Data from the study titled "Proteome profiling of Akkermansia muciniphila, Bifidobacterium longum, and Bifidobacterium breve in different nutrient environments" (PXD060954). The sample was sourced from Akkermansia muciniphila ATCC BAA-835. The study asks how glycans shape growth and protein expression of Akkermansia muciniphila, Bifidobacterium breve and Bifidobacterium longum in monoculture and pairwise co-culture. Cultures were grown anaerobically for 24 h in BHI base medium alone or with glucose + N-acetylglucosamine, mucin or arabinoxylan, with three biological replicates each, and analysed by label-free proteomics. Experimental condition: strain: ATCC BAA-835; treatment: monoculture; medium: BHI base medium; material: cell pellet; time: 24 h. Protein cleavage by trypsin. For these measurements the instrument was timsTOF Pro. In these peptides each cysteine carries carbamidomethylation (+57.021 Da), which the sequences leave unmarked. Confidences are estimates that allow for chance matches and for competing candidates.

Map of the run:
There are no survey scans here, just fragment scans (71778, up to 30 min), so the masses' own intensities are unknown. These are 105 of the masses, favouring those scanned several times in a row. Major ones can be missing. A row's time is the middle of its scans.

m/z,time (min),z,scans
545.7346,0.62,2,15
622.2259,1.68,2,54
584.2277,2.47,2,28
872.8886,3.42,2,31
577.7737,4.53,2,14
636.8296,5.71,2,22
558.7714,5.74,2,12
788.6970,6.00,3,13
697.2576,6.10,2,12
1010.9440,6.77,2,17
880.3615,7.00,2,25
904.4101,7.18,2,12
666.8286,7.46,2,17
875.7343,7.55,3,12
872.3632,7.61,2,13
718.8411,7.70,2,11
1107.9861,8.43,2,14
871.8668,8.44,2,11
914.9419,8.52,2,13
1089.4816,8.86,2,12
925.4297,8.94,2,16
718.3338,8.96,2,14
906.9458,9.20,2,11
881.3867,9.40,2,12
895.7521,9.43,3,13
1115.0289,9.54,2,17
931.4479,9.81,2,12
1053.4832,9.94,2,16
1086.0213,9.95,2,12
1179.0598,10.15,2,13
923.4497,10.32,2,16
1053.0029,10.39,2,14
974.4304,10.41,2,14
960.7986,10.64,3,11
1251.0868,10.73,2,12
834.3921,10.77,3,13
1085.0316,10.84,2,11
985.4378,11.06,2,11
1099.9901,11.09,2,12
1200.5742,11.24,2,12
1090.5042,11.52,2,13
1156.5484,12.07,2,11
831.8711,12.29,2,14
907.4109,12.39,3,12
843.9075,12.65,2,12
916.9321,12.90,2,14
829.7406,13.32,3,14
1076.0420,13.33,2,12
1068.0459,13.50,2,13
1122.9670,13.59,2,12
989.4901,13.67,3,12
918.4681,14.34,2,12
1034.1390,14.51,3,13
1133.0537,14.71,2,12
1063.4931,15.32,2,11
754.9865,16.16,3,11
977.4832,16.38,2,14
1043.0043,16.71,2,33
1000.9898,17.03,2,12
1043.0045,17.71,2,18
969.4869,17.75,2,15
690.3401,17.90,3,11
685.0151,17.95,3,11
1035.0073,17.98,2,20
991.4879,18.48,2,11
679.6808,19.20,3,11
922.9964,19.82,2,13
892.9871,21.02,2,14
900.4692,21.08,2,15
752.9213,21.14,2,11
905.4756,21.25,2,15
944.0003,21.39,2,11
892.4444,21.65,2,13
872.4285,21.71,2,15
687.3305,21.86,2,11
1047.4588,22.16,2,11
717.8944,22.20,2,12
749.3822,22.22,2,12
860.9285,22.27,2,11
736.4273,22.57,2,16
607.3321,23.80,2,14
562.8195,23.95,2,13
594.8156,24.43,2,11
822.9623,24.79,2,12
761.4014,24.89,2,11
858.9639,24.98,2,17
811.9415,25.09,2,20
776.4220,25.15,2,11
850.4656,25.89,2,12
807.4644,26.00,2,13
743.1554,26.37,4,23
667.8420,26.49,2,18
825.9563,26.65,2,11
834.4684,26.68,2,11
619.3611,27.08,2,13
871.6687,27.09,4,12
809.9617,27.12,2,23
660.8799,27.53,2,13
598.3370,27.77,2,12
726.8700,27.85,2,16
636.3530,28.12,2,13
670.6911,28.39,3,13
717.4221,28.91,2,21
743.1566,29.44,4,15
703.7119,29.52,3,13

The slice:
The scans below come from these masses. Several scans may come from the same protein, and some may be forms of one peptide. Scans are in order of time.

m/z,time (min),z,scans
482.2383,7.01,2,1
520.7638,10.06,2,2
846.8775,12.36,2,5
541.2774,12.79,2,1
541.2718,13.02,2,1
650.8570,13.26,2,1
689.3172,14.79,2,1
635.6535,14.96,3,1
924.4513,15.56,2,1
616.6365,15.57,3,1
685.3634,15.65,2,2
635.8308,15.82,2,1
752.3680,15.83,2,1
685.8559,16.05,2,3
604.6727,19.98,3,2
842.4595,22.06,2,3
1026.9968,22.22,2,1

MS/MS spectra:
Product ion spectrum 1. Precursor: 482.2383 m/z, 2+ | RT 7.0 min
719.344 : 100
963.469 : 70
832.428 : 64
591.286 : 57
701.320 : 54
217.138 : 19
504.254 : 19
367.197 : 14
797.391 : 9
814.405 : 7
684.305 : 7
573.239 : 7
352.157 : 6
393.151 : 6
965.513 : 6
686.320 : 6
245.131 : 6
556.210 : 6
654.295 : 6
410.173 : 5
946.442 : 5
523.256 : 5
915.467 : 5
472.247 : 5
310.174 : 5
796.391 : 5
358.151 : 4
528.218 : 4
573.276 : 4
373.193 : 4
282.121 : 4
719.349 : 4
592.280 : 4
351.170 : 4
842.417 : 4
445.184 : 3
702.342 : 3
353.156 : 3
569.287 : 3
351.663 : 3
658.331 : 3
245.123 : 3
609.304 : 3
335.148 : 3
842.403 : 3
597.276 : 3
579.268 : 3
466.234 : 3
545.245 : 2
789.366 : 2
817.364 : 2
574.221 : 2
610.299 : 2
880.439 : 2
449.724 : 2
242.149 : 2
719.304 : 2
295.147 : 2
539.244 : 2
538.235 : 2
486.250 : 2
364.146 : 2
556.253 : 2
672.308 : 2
What each peak is: 310.17 = y2; 367.20 = y3; 504.25 = y4; 591.29 = y5; 719.35 = y6; 832.43 = y7; 245.13 = b2; 373.19 = b3; 597.28 = b5; 654.30 = b6; 817.36 = b7; 573.28 = y5-H2O; 351.17 = y6-H2O^2; 351.66 = y6-NH3^2; 814.41 = y7-H2O; 579.27 = b5-H2O; 217.14 = a2; 569.29 = a5; 789.37 = a7; 963.47 = parent; 282.12 = SHG internal; 335.15 = QSH-H2O internal; 353.16 = QSH internal; 358.15 = HGY internal; 445.18 = SHGY internal
Rank 1: MLQSHGYK (prob. 99%)
Source protein: Sulfatase (Amuc_0121, B2ULS2)

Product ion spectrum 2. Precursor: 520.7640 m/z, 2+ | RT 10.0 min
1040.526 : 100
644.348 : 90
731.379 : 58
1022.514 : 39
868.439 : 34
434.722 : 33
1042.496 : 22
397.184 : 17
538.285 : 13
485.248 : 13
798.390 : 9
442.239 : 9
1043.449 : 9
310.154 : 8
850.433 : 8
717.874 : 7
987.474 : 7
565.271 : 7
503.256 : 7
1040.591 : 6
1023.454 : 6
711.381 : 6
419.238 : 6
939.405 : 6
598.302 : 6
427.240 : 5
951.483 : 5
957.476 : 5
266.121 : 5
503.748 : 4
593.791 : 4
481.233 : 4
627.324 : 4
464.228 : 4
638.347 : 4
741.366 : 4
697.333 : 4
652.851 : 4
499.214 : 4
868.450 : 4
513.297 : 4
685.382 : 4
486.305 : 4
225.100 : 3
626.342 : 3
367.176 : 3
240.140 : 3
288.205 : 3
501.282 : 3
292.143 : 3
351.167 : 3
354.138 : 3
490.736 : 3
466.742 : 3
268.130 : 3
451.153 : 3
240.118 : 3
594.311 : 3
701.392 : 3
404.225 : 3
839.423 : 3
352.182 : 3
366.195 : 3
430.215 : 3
What each peak is: 419.24 = y3; 644.35 = y6; 731.38 = y7; 366.20 = y7^2; 868.44 = y8; 434.72 = y8^2; 485.25 = y9^2; 310.15 = b3; 397.18 = b4; 565.27 = b6; 627.32 = y6-NH3; 850.43 = y8-H2O; 951.48 = y9-H2O; 292.14 = b3-H2O; 351.17 = b8-H2O^2; 1040.53 = parent
Rank 1: ATHSPAGPFR (prob. 99%)
Source protein: Sulfatase (Amuc_0121, B2ULS2)

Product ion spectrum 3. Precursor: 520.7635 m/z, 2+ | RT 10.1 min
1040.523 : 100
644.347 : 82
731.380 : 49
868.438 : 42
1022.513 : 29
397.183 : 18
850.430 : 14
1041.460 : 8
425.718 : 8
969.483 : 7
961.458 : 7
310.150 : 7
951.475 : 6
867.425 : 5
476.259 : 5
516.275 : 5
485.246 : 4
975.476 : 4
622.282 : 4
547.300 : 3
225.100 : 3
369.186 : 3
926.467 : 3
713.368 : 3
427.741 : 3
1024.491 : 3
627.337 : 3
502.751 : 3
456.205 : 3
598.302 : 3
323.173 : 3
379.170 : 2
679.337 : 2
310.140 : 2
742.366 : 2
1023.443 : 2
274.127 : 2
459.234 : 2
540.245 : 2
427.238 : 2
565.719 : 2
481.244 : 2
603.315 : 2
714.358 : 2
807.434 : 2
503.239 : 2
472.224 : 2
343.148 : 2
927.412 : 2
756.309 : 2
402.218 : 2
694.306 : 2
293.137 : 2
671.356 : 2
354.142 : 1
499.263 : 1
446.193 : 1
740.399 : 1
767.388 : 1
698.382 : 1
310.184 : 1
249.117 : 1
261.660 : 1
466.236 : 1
Same precursor as scan 2 and at about the same time. Shared peaks include that scan's b3, b4, y6, y7, y8 and y9^2.
What each peak is: 476.26 = y4; 547.30 = y5; 644.35 = y6; 731.38 = y7; 868.44 = y8; 969.48 = y9; 485.25 = y9^2; 310.15 = b3; 397.18 = b4; 622.28 = b7; 402.22 = y3-NH3; 459.23 = y4-NH3; 713.37 = y7-H2O; 714.36 = y7-NH3; 850.43 = y8-H2O; 425.72 = y8-H2O^2; 951.48 = y9-H2O; 379.17 = b4-H2O; 369.19 = a4; 1040.52 = parent
Rank 1: ATHSPAGPFR (prob. 99%)
Source protein: Sulfatase (Amuc_0121, B2ULS2)

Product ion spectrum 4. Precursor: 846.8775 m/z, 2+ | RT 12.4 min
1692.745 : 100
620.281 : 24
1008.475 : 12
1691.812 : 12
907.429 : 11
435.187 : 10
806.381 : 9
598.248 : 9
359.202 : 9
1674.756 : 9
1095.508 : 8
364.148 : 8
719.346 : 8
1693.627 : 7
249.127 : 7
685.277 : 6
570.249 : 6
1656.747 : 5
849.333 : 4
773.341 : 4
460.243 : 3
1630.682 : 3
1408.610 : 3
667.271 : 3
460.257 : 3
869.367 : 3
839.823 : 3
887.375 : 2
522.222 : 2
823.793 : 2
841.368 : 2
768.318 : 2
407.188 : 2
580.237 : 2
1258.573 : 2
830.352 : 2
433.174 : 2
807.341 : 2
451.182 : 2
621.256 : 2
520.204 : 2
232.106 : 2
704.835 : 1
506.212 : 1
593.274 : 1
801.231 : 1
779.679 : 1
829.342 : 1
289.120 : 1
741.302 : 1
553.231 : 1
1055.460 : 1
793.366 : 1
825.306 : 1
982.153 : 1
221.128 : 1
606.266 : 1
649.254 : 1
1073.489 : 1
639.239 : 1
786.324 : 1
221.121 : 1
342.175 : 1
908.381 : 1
What each peak is: 359.20 = y3; 460.26 = y4; 620.28 = y5; 719.35 = y6; 806.38 = y7; 907.43 = y8; 1008.48 = y9; 1095.51 = y10; 1258.57 = y11; 773.34 = y14^2; 249.13 = b2; 364.15 = b3; 435.19 = b4; 598.25 = b5; 685.28 = b6; 786.32 = b7; 887.38 = b8; 1073.49 = b10; 342.18 = y3-NH3; 580.24 = b5-H2O; 667.27 = b6-H2O; 768.32 = b7-H2O; 869.37 = b8-H2O; 1055.46 = b10-H2O; 221.13 = a2; 407.19 = a4; 1692.75 = parent; 451.18 = TDAY internal
Rank 1: FTDAYSTTSVCTPSR (prob. 99%)
Source protein: Sulfatase (Amuc_0121, B2ULS2)

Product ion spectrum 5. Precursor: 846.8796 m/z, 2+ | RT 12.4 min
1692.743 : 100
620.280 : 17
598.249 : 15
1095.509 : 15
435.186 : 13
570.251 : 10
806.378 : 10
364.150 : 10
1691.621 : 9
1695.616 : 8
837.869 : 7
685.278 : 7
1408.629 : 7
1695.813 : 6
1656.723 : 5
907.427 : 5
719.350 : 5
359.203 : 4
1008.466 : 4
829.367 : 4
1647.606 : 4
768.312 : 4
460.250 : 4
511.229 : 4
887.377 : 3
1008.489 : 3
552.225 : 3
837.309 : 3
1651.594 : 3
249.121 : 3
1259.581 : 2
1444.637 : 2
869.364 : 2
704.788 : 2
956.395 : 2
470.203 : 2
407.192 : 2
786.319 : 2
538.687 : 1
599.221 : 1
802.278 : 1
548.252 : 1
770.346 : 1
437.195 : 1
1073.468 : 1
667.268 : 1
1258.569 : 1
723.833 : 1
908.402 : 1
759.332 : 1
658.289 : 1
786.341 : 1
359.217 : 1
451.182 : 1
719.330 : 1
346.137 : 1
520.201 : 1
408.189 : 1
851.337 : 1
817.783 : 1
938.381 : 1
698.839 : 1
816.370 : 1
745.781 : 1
The same precursor as scan 4 and at about the same time. The peaks in common include scan 4's y3, y4, y5, y6, y7, y8, y10 and y11.
What each peak is: 359.20 = y3; 460.25 = y4; 620.28 = y5; 719.35 = y6; 806.38 = y7; 907.43 = y8; 1095.51 = y10; 548.25 = y10^2; 1258.57 = y11; 1444.64 = y13; 249.12 = b2; 364.15 = b3; 435.19 = b4; 598.25 = b5; 685.28 = b6; 887.38 = b8; 1073.47 = b10; 346.14 = b3-H2O; 667.27 = b6-H2O; 768.31 = b7-H2O; 869.36 = b8-H2O; 956.40 = b9-H2O; 407.19 = a4; 570.25 = a5; 837.87 = parent-H2O^2; 1692.74 = parent; 451.18 = TDAY internal
Rank 1: FTDAYSTTSVCTPSR (prob. 99%)
Source protein: Sulfatase (Amuc_0121, B2ULS2)

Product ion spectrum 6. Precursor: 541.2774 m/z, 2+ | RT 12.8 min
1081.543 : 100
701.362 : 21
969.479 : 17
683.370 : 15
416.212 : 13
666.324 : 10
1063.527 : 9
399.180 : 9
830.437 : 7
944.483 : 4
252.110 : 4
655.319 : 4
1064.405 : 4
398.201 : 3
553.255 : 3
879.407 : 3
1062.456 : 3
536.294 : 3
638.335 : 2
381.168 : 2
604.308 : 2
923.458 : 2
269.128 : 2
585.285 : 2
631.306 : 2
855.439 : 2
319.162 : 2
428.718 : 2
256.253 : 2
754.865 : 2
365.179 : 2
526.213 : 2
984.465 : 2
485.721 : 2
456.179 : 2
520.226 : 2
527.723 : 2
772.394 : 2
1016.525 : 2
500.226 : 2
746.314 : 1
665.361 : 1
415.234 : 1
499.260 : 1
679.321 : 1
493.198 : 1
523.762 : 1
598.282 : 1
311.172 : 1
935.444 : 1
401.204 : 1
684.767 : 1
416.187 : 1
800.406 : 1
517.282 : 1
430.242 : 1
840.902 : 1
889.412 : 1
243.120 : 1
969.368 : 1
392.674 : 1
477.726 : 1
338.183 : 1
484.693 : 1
What each peak is: 319.16 = y3; 416.21 = y4; 683.37 = y7; 830.44 = y8; 944.48 = y9; 252.11 = b2; 399.18 = b3; 553.26 = b5; 666.32 = b6; 935.44 = b9; 398.20 = y4-H2O; 381.17 = b3-H2O; 1081.54 = parent; 415.23 = FPGL internal
Rank 1: HNFPGLPN[Deamidated]GK (prob. 80%)
Source protein: Sulfatase (Amuc_0121, B2ULS2), if the peptide is right

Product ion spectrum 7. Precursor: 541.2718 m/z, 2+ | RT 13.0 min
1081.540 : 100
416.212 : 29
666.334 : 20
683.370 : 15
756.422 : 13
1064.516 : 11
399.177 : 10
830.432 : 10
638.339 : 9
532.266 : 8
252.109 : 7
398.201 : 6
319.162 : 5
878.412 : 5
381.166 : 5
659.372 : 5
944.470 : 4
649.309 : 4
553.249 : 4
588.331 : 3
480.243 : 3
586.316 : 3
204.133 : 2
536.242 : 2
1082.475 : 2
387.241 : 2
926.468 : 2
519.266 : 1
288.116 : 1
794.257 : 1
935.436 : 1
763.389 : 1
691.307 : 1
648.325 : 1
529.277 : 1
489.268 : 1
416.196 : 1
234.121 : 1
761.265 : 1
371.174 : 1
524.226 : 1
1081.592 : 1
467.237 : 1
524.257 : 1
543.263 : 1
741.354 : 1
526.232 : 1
What each peak is: 204.13 = y2; 319.16 = y3; 416.21 = y4; 586.32 = y6; 683.37 = y7; 830.43 = y8; 944.47 = y9; 252.11 = b2; 399.18 = b3; 553.25 = b5; 666.33 = b6; 763.39 = b7; 878.41 = b8; 935.44 = b9; 398.20 = y4-H2O; 381.17 = b3-H2O; 648.33 = b6-H2O; 649.31 = b6-NH3; 638.34 = a6; 532.27 = parent-H2O^2; 1081.54 = parent; 480.24 = PGLPN[Deamidated] internal
Rank 1: HNFPGLPN[Deamidated]GK (prob. 99%)
Source protein: Sulfatase (Amuc_0121, B2ULS2)

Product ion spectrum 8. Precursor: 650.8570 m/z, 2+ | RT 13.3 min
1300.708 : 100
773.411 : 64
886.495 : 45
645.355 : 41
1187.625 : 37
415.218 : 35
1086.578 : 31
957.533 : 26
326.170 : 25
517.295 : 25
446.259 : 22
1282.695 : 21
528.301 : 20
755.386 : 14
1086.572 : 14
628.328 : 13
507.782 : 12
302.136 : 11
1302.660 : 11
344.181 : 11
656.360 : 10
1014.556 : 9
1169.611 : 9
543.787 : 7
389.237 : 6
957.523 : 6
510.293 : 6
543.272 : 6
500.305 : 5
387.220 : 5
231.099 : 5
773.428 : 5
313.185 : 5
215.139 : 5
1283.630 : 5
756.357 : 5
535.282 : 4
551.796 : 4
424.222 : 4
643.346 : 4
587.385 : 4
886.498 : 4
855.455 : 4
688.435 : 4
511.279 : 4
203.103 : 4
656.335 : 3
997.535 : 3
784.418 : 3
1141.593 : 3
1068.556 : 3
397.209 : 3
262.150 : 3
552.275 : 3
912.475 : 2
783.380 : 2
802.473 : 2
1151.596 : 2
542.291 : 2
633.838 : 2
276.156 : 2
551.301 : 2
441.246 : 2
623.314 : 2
What each peak is: 276.16 = y2; 389.24 = y3; 446.26 = y4; 517.30 = y5; 645.36 = y6; 773.41 = y7; 886.50 = y8; 957.53 = y9; 1086.58 = y10; 543.79 = y10^2; 1187.63 = y11; 215.14 = b2; 344.18 = b3; 415.22 = b4; 528.30 = b5; 656.36 = b6; 784.42 = b7; 855.46 = b8; 912.48 = b9; 628.33 = y6-NH3; 1068.56 = y10-H2O; 535.28 = y10-NH3^2; 1169.61 = y11-H2O; 326.17 = b3-H2O; 397.21 = b4-H2O; 510.29 = b5-H2O; 387.22 = a4; 500.31 = a5; 1300.71 = parent; 203.10 = TE-CO internal; 231.10 = TE internal; 302.14 = TEA internal; 313.19 = ALQ internal; 441.25 = ALQQ internal
Rank 1: ITEALQQAGLEK (prob. 99%)
Source protein: Sulfatase (Amuc_0121, B2ULS2)
Apparently also in the isolation window: NSSPDNTVLLSR/2 at m/z 651.83, with 262.15 = y2; 587.39 = y5; 688.44 = y6; 802.47 = y7; 1014.56 = y9

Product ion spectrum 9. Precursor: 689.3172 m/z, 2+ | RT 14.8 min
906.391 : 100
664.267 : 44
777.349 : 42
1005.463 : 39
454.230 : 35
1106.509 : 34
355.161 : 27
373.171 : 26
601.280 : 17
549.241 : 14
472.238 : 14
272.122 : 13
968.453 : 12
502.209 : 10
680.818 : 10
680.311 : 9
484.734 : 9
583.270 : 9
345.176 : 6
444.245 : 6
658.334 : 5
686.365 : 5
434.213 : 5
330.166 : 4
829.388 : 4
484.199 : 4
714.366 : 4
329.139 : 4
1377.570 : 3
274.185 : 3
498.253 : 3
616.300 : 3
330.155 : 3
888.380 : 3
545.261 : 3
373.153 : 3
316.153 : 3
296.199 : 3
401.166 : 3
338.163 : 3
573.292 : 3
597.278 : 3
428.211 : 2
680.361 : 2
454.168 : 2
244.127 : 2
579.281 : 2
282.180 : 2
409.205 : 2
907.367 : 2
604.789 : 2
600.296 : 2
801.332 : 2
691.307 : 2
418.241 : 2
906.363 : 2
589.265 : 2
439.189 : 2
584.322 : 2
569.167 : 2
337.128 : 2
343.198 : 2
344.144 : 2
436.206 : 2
What each peak is: 274.19 = y2; 434.21 = y3; 549.24 = y4; 664.27 = y5; 777.35 = y6; 906.39 = y7; 1005.46 = y8; 1106.51 = y9; 272.12 = b3; 373.17 = b4; 472.24 = b5; 601.28 = b6; 714.37 = b7; 829.39 = b8; 888.38 = y7-H2O; 355.16 = b4-H2O; 454.23 = b5-H2O; 583.27 = b6-H2O; 244.13 = a3; 345.18 = a4; 444.25 = a5; 686.37 = a7; 680.31 = parent-H2O^2; 330.17 = TVE internal; 344.14 = LDD internal; 680.82 = parent-H2O^2 isotope
Rank 1: GDVTVELDDCVR (prob. 99%)
Source protein: Sulfatase (Amuc_0121, B2ULS2)

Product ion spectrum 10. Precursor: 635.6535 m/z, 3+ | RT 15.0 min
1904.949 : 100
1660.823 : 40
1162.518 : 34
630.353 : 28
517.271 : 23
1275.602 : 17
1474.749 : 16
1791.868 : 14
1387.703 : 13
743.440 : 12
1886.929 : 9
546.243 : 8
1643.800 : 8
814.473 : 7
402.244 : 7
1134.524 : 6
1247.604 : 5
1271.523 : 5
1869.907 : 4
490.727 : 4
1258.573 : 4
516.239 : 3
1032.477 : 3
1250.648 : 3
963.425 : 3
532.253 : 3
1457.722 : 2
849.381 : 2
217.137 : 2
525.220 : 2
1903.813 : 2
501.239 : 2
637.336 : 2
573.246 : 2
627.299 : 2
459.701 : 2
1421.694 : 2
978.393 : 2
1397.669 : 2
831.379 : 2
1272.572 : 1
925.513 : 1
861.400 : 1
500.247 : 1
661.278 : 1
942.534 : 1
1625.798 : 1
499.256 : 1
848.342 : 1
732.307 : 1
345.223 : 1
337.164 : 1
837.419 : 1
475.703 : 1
What each peak is: 345.22 = y3; 402.24 = y4; 517.27 = y5; 630.35 = y6; 743.44 = y7; 814.47 = y8; 942.53 = y9; 1250.65 = y12; 1387.70 = y13; 1474.75 = y14; 1660.82 = y15; 1791.87 = y16; 849.38 = b7; 963.43 = b8; 546.24 = b9^2; 1162.52 = b10; 1275.60 = b11; 837.42 = b15^2; 500.25 = y5-NH3; 925.51 = y9-NH3; 1457.72 = y14-NH3; 1643.80 = y15-NH3; 573.25 = b10-NH3^2; 1258.57 = b11-NH3; 217.14 = a2; 1134.52 = a10; 1247.60 = a11; 1904.95 = parent
Rank 1: LMWSHGHNQAIIN[Deamidated]GIGR (prob. 99%)
Source protein: Sulfatase (Amuc_0121, B2ULS2)

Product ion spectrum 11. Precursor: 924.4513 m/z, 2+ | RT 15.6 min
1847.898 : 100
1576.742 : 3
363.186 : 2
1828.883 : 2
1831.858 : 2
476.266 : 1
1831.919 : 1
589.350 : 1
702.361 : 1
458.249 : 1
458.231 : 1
What each peak is: 363.19 = y3; 476.27 = y4; 589.35 = y5; 1576.74 = y13; 458.25 = b4; 1847.90 = parent
Rank 1: SALWKDEENADIITDK (prob. 90%)
Source protein: Sulfatase (Amuc_0121, B2ULS2)

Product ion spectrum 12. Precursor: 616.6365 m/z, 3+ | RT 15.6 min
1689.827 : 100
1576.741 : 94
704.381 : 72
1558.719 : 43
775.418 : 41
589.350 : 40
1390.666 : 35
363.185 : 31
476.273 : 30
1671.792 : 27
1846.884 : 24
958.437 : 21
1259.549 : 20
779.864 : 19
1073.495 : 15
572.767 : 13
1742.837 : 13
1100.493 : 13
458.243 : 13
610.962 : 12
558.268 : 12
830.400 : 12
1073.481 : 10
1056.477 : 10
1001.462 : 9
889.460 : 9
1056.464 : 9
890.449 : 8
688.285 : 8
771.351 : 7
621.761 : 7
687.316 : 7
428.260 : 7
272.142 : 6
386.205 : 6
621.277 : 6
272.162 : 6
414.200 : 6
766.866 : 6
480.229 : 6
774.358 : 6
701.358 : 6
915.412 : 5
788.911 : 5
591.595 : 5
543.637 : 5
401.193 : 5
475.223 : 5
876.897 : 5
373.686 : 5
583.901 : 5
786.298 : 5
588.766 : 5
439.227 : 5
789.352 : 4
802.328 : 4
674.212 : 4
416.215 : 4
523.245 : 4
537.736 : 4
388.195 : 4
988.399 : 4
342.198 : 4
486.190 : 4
The same neutral mass as scan 11, in a different charge state and at about the same time. Recurring here: scan 11's b4, y3, y4, y5 and y13.
What each peak is: 363.19 = y3; 476.27 = y4; 589.35 = y5; 704.38 = y6; 775.42 = y7; 889.46 = y8; 1390.67 = y12; 1576.74 = y13; 1689.83 = y14; 272.16 = b3; 458.24 = b4; 701.36 = b6; 830.40 = b7; 480.23 = b8^2; 1073.50 = b9; 572.77 = b10^2; 1259.55 = b11; 1001.46 = y9-NH3; 687.32 = y12-NH3^2; 1558.72 = y13-H2O; 779.86 = y13-H2O^2; 1742.84 = y15-H2O; 1056.46 = b9-NH3; 621.28 = b11-H2O^2; 621.76 = b11-NH3^2; 610.96 = parent-NH3^3; 414.20 = NADI internal
Rank 1: SALWKDEENADIITDK (prob. 99%)
Source protein: Sulfatase (Amuc_0121, B2ULS2)

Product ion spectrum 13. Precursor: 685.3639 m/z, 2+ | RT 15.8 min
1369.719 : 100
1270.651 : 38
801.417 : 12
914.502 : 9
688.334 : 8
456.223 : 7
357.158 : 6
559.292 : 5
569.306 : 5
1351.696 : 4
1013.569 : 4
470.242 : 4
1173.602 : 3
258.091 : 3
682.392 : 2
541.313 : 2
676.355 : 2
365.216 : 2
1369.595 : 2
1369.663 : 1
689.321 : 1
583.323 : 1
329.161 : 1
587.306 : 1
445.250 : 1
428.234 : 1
What each peak is: 445.25 = y4; 559.29 = y5; 688.33 = y6; 801.42 = y7; 914.50 = y8; 1013.57 = y9; 1173.60 = y10; 587.31 = y10^2; 1270.65 = y11; 357.16 = b3; 456.22 = b4; 569.31 = b5; 682.39 = b6; 329.16 = a3; 541.31 = a5; 676.36 = parent-H2O^2; 1369.72 = parent; 258.09 = PC internal; 470.24 = PCVI internal; 583.32 = PCVIL internal
Rank 1: VPCVILENGNVR (prob. 99%)
Source protein: Sulfatase (Amuc_0121, B2ULS2)

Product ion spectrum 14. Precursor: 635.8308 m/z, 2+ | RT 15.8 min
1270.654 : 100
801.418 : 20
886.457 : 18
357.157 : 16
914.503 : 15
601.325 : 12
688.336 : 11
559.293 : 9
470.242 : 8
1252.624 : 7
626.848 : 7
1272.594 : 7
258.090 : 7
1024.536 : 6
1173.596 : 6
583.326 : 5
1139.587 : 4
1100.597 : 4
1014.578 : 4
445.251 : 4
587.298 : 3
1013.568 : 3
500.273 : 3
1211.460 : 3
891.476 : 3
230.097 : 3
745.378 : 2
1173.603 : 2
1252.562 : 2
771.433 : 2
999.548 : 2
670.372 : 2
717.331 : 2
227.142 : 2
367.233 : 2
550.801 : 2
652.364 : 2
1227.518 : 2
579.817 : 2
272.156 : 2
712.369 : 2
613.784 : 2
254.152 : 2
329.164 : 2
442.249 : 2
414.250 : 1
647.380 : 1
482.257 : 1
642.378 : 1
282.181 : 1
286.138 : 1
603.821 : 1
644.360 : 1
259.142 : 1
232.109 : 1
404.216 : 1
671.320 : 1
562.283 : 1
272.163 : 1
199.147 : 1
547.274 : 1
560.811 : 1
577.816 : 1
Compared with scan 13, the neutral mass is about 99.07 Da lighter. Shared peaks include scan 13's y4, y5, y6, y7, y8, y9 and y10. Shifted by that mass: that scan's b3 to 258.09 (b2 here), b4 to 357.16 (b3 here), b5 to 470.24 (b4 here), b6 to 583.33 (b5 here).
What each peak is: 445.25 = y4; 559.29 = y5; 688.34 = y6; 801.42 = y7; 914.50 = y8; 1013.57 = y9; 1173.60 = y10; 258.09 = b2; 357.16 = b3; 470.24 = b4; 583.33 = b5; 712.37 = b6; 230.10 = a2; 329.16 = a3; 442.25 = a4; 1270.65 = parent; 1014.58 = y9 isotope
Rank 1: PCVILENGNVR (prob. 99%)
Source protein: Sulfatase (Amuc_0121, B2ULS2)

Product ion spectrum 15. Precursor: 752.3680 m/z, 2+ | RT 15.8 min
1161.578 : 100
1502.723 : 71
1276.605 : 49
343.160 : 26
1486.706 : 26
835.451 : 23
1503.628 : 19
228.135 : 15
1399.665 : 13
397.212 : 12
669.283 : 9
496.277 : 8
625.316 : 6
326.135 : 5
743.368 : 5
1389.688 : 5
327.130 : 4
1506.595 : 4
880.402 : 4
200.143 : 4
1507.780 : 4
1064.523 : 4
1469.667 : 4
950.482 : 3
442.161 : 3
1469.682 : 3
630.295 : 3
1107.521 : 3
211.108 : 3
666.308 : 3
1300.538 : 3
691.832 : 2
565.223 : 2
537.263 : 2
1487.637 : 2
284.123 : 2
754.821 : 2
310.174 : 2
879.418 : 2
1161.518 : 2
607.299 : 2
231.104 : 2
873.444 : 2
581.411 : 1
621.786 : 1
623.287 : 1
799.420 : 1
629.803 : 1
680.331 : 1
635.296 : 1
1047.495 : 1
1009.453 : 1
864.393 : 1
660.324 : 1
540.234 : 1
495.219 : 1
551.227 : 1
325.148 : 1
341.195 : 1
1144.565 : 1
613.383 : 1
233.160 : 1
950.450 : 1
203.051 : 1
What each peak is: 310.17 = y2; 397.21 = y3; 496.28 = y4; 625.32 = y5; 835.45 = y7; 950.48 = y8; 1064.52 = y9; 1161.58 = y10; 1276.61 = y11; 1389.69 = y12; 228.14 = b2; 343.16 = b3; 669.28 = b6; 879.42 = b8; 1107.52 = b10; 607.30 = y5-H2O; 1047.50 = y9-NH3; 1144.57 = y10-NH3; 629.80 = y11-H2O^2; 630.30 = y11-NH3^2; 211.11 = b2-NH3; 325.15 = b3-H2O; 326.14 = b3-NH3; 200.14 = a2; 743.37 = parent-H2O^2; 327.13 = DPN internal; 537.26 = PNDPI internal; 666.31 = PNDPIE internal
Rank 1: NLDPNDPIEVSYK (prob. 99%)
Source protein: Sulfatase (Amuc_0121, B2ULS2)

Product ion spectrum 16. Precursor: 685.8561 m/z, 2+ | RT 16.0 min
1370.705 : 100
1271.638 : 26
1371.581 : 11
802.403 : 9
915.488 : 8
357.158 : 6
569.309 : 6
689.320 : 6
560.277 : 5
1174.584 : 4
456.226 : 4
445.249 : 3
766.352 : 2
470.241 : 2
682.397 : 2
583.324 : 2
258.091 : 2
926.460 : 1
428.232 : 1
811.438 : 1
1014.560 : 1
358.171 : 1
Relative to scan 13, the neutral mass is about 0.98 Da heavier. Recurring here: scan 13's b3, b4, b5, b6 and y4. Moved by the same mass: scan 13's y5 to 560.28, y6 to 689.32, y7 to 802.40, y8 to 915.49, y9 to 1014.56.
What each peak is: 445.25 = y4; 560.28 = y5; 689.32 = y6; 802.40 = y7; 915.49 = y8; 1014.56 = y9; 1174.58 = y10; 1271.64 = y11; 357.16 = b3; 456.23 = b4; 569.31 = b5; 682.40 = b6; 811.44 = b7; 926.46 = b8; 428.23 = a4; 1370.71 = parent; 258.09 = PC internal; 470.24 = PCVI internal; 583.32 = PCVIL internal
Rank 1: VPCVILEN[Deamidated]GNVR (prob. 99%)
Source protein: Sulfatase (Amuc_0121, B2ULS2)

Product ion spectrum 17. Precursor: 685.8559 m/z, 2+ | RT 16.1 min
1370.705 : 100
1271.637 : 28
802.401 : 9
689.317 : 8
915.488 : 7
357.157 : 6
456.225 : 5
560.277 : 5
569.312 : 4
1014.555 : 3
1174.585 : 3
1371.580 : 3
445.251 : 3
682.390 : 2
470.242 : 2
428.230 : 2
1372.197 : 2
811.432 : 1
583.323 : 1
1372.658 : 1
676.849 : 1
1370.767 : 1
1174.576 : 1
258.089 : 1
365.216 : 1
The same precursor as scan 16 and at about the same time. Recurring here: scan 16's y4, y5, y6, y7, y8, y9, y10 and y11.
What each peak is: 445.25 = y4; 560.28 = y5; 689.32 = y6; 802.40 = y7; 915.49 = y8; 1014.56 = y9; 1174.59 = y10; 1271.64 = y11; 357.16 = b3; 456.23 = b4; 569.31 = b5; 682.39 = b6; 811.43 = b7; 428.23 = a4; 676.85 = parent-H2O^2; 1370.71 = parent; 258.09 = PC internal; 470.24 = PCVI internal; 583.32 = PCVIL internal
Rank 1: VPCVILEN[Deamidated]GNVR (prob. 99%)
Source protein: Sulfatase (Amuc_0121, B2ULS2)

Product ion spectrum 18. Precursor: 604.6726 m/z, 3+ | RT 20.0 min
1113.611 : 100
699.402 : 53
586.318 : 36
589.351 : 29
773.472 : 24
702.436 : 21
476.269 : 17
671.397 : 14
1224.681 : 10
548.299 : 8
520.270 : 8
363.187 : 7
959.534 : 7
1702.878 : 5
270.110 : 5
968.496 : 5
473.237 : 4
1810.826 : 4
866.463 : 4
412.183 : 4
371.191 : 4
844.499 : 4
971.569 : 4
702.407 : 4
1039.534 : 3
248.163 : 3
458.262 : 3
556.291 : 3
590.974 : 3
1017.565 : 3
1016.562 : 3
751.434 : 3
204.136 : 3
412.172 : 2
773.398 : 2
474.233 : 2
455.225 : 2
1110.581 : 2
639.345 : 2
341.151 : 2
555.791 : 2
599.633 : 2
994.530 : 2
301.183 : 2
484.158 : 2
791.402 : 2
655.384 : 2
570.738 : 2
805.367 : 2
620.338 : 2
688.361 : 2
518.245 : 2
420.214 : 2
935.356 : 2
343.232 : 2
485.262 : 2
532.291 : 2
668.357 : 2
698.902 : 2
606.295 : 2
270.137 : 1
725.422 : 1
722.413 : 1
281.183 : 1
What each peak is: 248.16 = y2; 363.19 = y3; 476.27 = y4; 589.35 = y5; 702.44 = y6; 773.47 = y7; 844.50 = y8; 959.53 = y9; 1016.56 = y10; 1113.61 = y11; 698.90 = y14^2; 473.24 = b5; 586.32 = b6; 699.40 = b7; 968.50 = b10; 1039.53 = b11; 520.27 = b11^2; 1110.58 = b12; 555.79 = b12^2; 725.42 = b15^2; 458.26 = y4-H2O; 548.30 = y11-H2O^2; 455.23 = b5-H2O; 371.19 = DAAL internal; 412.18 = PGDAA internal; 1017.57 = y10 isotope
Rank 1: KEGTGILPGDAALIIDTK (prob. 99%)
Source protein: Sulfatase (Amuc_0121, B2ULS2)

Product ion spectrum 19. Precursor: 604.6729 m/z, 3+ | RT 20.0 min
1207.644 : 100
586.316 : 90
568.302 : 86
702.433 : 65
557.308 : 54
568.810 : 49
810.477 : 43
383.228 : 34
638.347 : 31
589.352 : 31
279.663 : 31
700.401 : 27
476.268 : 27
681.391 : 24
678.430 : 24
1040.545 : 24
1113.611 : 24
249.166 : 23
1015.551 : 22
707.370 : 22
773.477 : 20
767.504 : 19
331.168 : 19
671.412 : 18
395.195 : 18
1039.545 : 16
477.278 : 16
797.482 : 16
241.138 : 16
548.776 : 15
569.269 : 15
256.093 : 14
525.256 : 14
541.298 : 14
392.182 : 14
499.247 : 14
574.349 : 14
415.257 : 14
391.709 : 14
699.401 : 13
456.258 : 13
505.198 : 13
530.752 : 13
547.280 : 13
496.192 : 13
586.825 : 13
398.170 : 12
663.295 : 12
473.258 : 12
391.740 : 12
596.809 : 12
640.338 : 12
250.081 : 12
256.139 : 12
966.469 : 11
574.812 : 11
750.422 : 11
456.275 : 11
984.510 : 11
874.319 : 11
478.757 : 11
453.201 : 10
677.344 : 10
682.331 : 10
Same precursor as scan 18 and at about the same time. Shared peaks include scan 18's b6, b7, b11, y4, y5, y6, y7 and y11.
What each peak is: 476.27 = y4; 589.35 = y5; 702.43 = y6; 773.48 = y7; 1113.61 = y11; 557.31 = y11^2; 586.32 = b6; 699.40 = b7; 1039.55 = b11; 568.30 = b6-H2O; 681.39 = b7-H2O; 547.28 = b12-NH3^2
Rank 1: KEGTGILPGDAALIIDTK (prob. 90%)
Source protein: Sulfatase (Amuc_0121, B2ULS2)

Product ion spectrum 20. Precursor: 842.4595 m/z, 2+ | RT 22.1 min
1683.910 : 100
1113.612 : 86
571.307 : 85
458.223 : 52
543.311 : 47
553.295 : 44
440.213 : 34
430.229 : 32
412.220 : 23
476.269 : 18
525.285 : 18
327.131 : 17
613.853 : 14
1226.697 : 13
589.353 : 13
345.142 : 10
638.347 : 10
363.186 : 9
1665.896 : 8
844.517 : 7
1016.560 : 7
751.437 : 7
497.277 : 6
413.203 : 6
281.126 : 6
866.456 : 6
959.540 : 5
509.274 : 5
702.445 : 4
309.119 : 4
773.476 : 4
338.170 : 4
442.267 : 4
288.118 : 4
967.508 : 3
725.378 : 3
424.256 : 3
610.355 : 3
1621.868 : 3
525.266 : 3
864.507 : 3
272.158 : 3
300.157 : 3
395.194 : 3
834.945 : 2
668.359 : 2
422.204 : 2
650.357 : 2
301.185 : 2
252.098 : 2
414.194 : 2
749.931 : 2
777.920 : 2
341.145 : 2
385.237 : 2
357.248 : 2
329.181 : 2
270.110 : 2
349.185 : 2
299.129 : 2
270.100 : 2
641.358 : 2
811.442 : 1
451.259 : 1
Against scan 18, this peptide measures about 128.09 Da lighter. Recurring here: that scan's y4, y5, y6, y7, y8, y9, y10 and y11. Shifted by that mass: that scan's b5 to 345.14 (b4 here), b6 to 458.22 (b5 here), b7 to 571.31 (b6 here).
What each peak is: 363.19 = y3; 476.27 = y4; 589.35 = y5; 702.45 = y6; 773.48 = y7; 844.52 = y8; 959.54 = y9; 1016.56 = y10; 1113.61 = y11; 1226.70 = y12; 613.85 = y12^2; 288.12 = b3; 345.14 = b4; 458.22 = b5; 571.31 = b6; 668.36 = b7; 725.38 = b8; 270.11 = b3-H2O; 327.13 = b4-H2O; 440.21 = b5-H2O; 553.30 = b6-H2O; 430.23 = a5; 543.31 = a6; 1683.91 = parent; 272.16 = TGI internal; 329.18 = GTGI internal; 341.15 = PGDA internal; 525.27 = PGDAAL internal
Rank 1: EGTGILPGDAALIIDTK (prob. 99%)
Source protein: Sulfatase (Amuc_0121, B2ULS2)

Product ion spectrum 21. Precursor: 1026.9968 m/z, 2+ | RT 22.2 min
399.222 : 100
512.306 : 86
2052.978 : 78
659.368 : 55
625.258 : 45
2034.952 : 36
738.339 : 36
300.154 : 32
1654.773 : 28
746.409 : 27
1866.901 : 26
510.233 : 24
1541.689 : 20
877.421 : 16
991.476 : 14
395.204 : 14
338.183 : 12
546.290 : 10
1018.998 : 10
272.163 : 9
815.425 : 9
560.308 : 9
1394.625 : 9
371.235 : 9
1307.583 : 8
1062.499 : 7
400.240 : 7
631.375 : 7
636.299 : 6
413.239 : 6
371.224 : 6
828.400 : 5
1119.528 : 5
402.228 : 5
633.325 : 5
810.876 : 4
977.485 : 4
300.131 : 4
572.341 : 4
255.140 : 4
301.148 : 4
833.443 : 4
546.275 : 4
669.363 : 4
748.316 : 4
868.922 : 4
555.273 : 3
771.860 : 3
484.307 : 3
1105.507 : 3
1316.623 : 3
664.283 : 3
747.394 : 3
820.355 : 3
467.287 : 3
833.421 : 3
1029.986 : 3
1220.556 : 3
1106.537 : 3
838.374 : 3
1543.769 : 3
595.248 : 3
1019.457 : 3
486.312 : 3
What each peak is: 338.18 = y2; 395.20 = y3; 510.23 = y4; 625.26 = y5; 738.34 = y6; 991.48 = y9; 1105.51 = y10; 1220.56 = y11; 1307.58 = y12; 1394.63 = y13; 1541.69 = y14; 1654.77 = y15; 877.42 = y16^2; 1866.90 = y17; 300.15 = b3; 399.22 = b4; 512.31 = b5; 659.37 = b6; 746.41 = b7; 833.44 = b8; 1062.50 = b10; 1119.53 = b11; 1543.77 = b15; 868.92 = y16-NH3^2; 815.43 = b8-H2O; 272.16 = a3; 631.38 = a6; 2052.98 = parent
Rank 1: DALVIFSSDNGPVLDDGYR (prob. 99%)
Source protein: Sulfatase (Amuc_0121, B2ULS2)

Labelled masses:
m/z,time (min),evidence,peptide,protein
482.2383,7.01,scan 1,MLQSHGYK,Sulfatase (B2ULS2)
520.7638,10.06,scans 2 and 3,ATHSPAGPFR,Sulfatase (B2ULS2)
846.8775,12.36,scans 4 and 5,FTDAYSTTSVCTPSR,Sulfatase (B2ULS2)
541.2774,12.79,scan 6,HNFPGLPN[Deamidated]GK (uncertain),"Sulfatase (B2ULS2), if the peptide is right"
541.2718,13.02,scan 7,HNFPGLPN[Deamidated]GK,Sulfatase (B2ULS2)
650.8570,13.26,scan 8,ITEALQQAGLEK,Sulfatase (B2ULS2)
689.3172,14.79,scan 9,GDVTVELDDCVR,Sulfatase (B2ULS2)
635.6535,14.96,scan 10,LMWSHGHNQAIIN[Deamidated]GIGR,Sulfatase (B2ULS2)
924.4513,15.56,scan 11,SALWKDEENADIITDK,Sulfatase (B2ULS2)
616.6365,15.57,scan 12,SALWKDEENADIITDK,Sulfatase (B2ULS2)
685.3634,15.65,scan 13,VPCVILENGNVR,Sulfatase (B2ULS2)
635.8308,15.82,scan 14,PCVILENGNVR,Sulfatase (B2ULS2)
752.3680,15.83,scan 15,NLDPNDPIEVSYK,Sulfatase (B2ULS2)
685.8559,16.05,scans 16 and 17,VPCVILEN[Deamidated]GNVR,Sulfatase (B2ULS2)
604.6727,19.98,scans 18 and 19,KEGTGILPGDAALIIDTK,Sulfatase (B2ULS2)
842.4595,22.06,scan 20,EGTGILPGDAALIIDTK,Sulfatase (B2ULS2)
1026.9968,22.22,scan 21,DALVIFSSDNGPVLDDGYR,Sulfatase (B2ULS2)

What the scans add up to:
- Scans 1, 2, 3, 4, 5, 7, 8, 9, 10, 11, 12, 13, 14, 15, 16, 17, 18, 19, 20 and 21: 14 peptides of Sulfatase (Amuc_0121, B2ULS2). These scans cover residues 68-82, 94-111, 118-125, 171-205, 213-229, 238-253, 297-308, 310-340 and 348-357 of its 526 residues. Scan 6 may belong here too.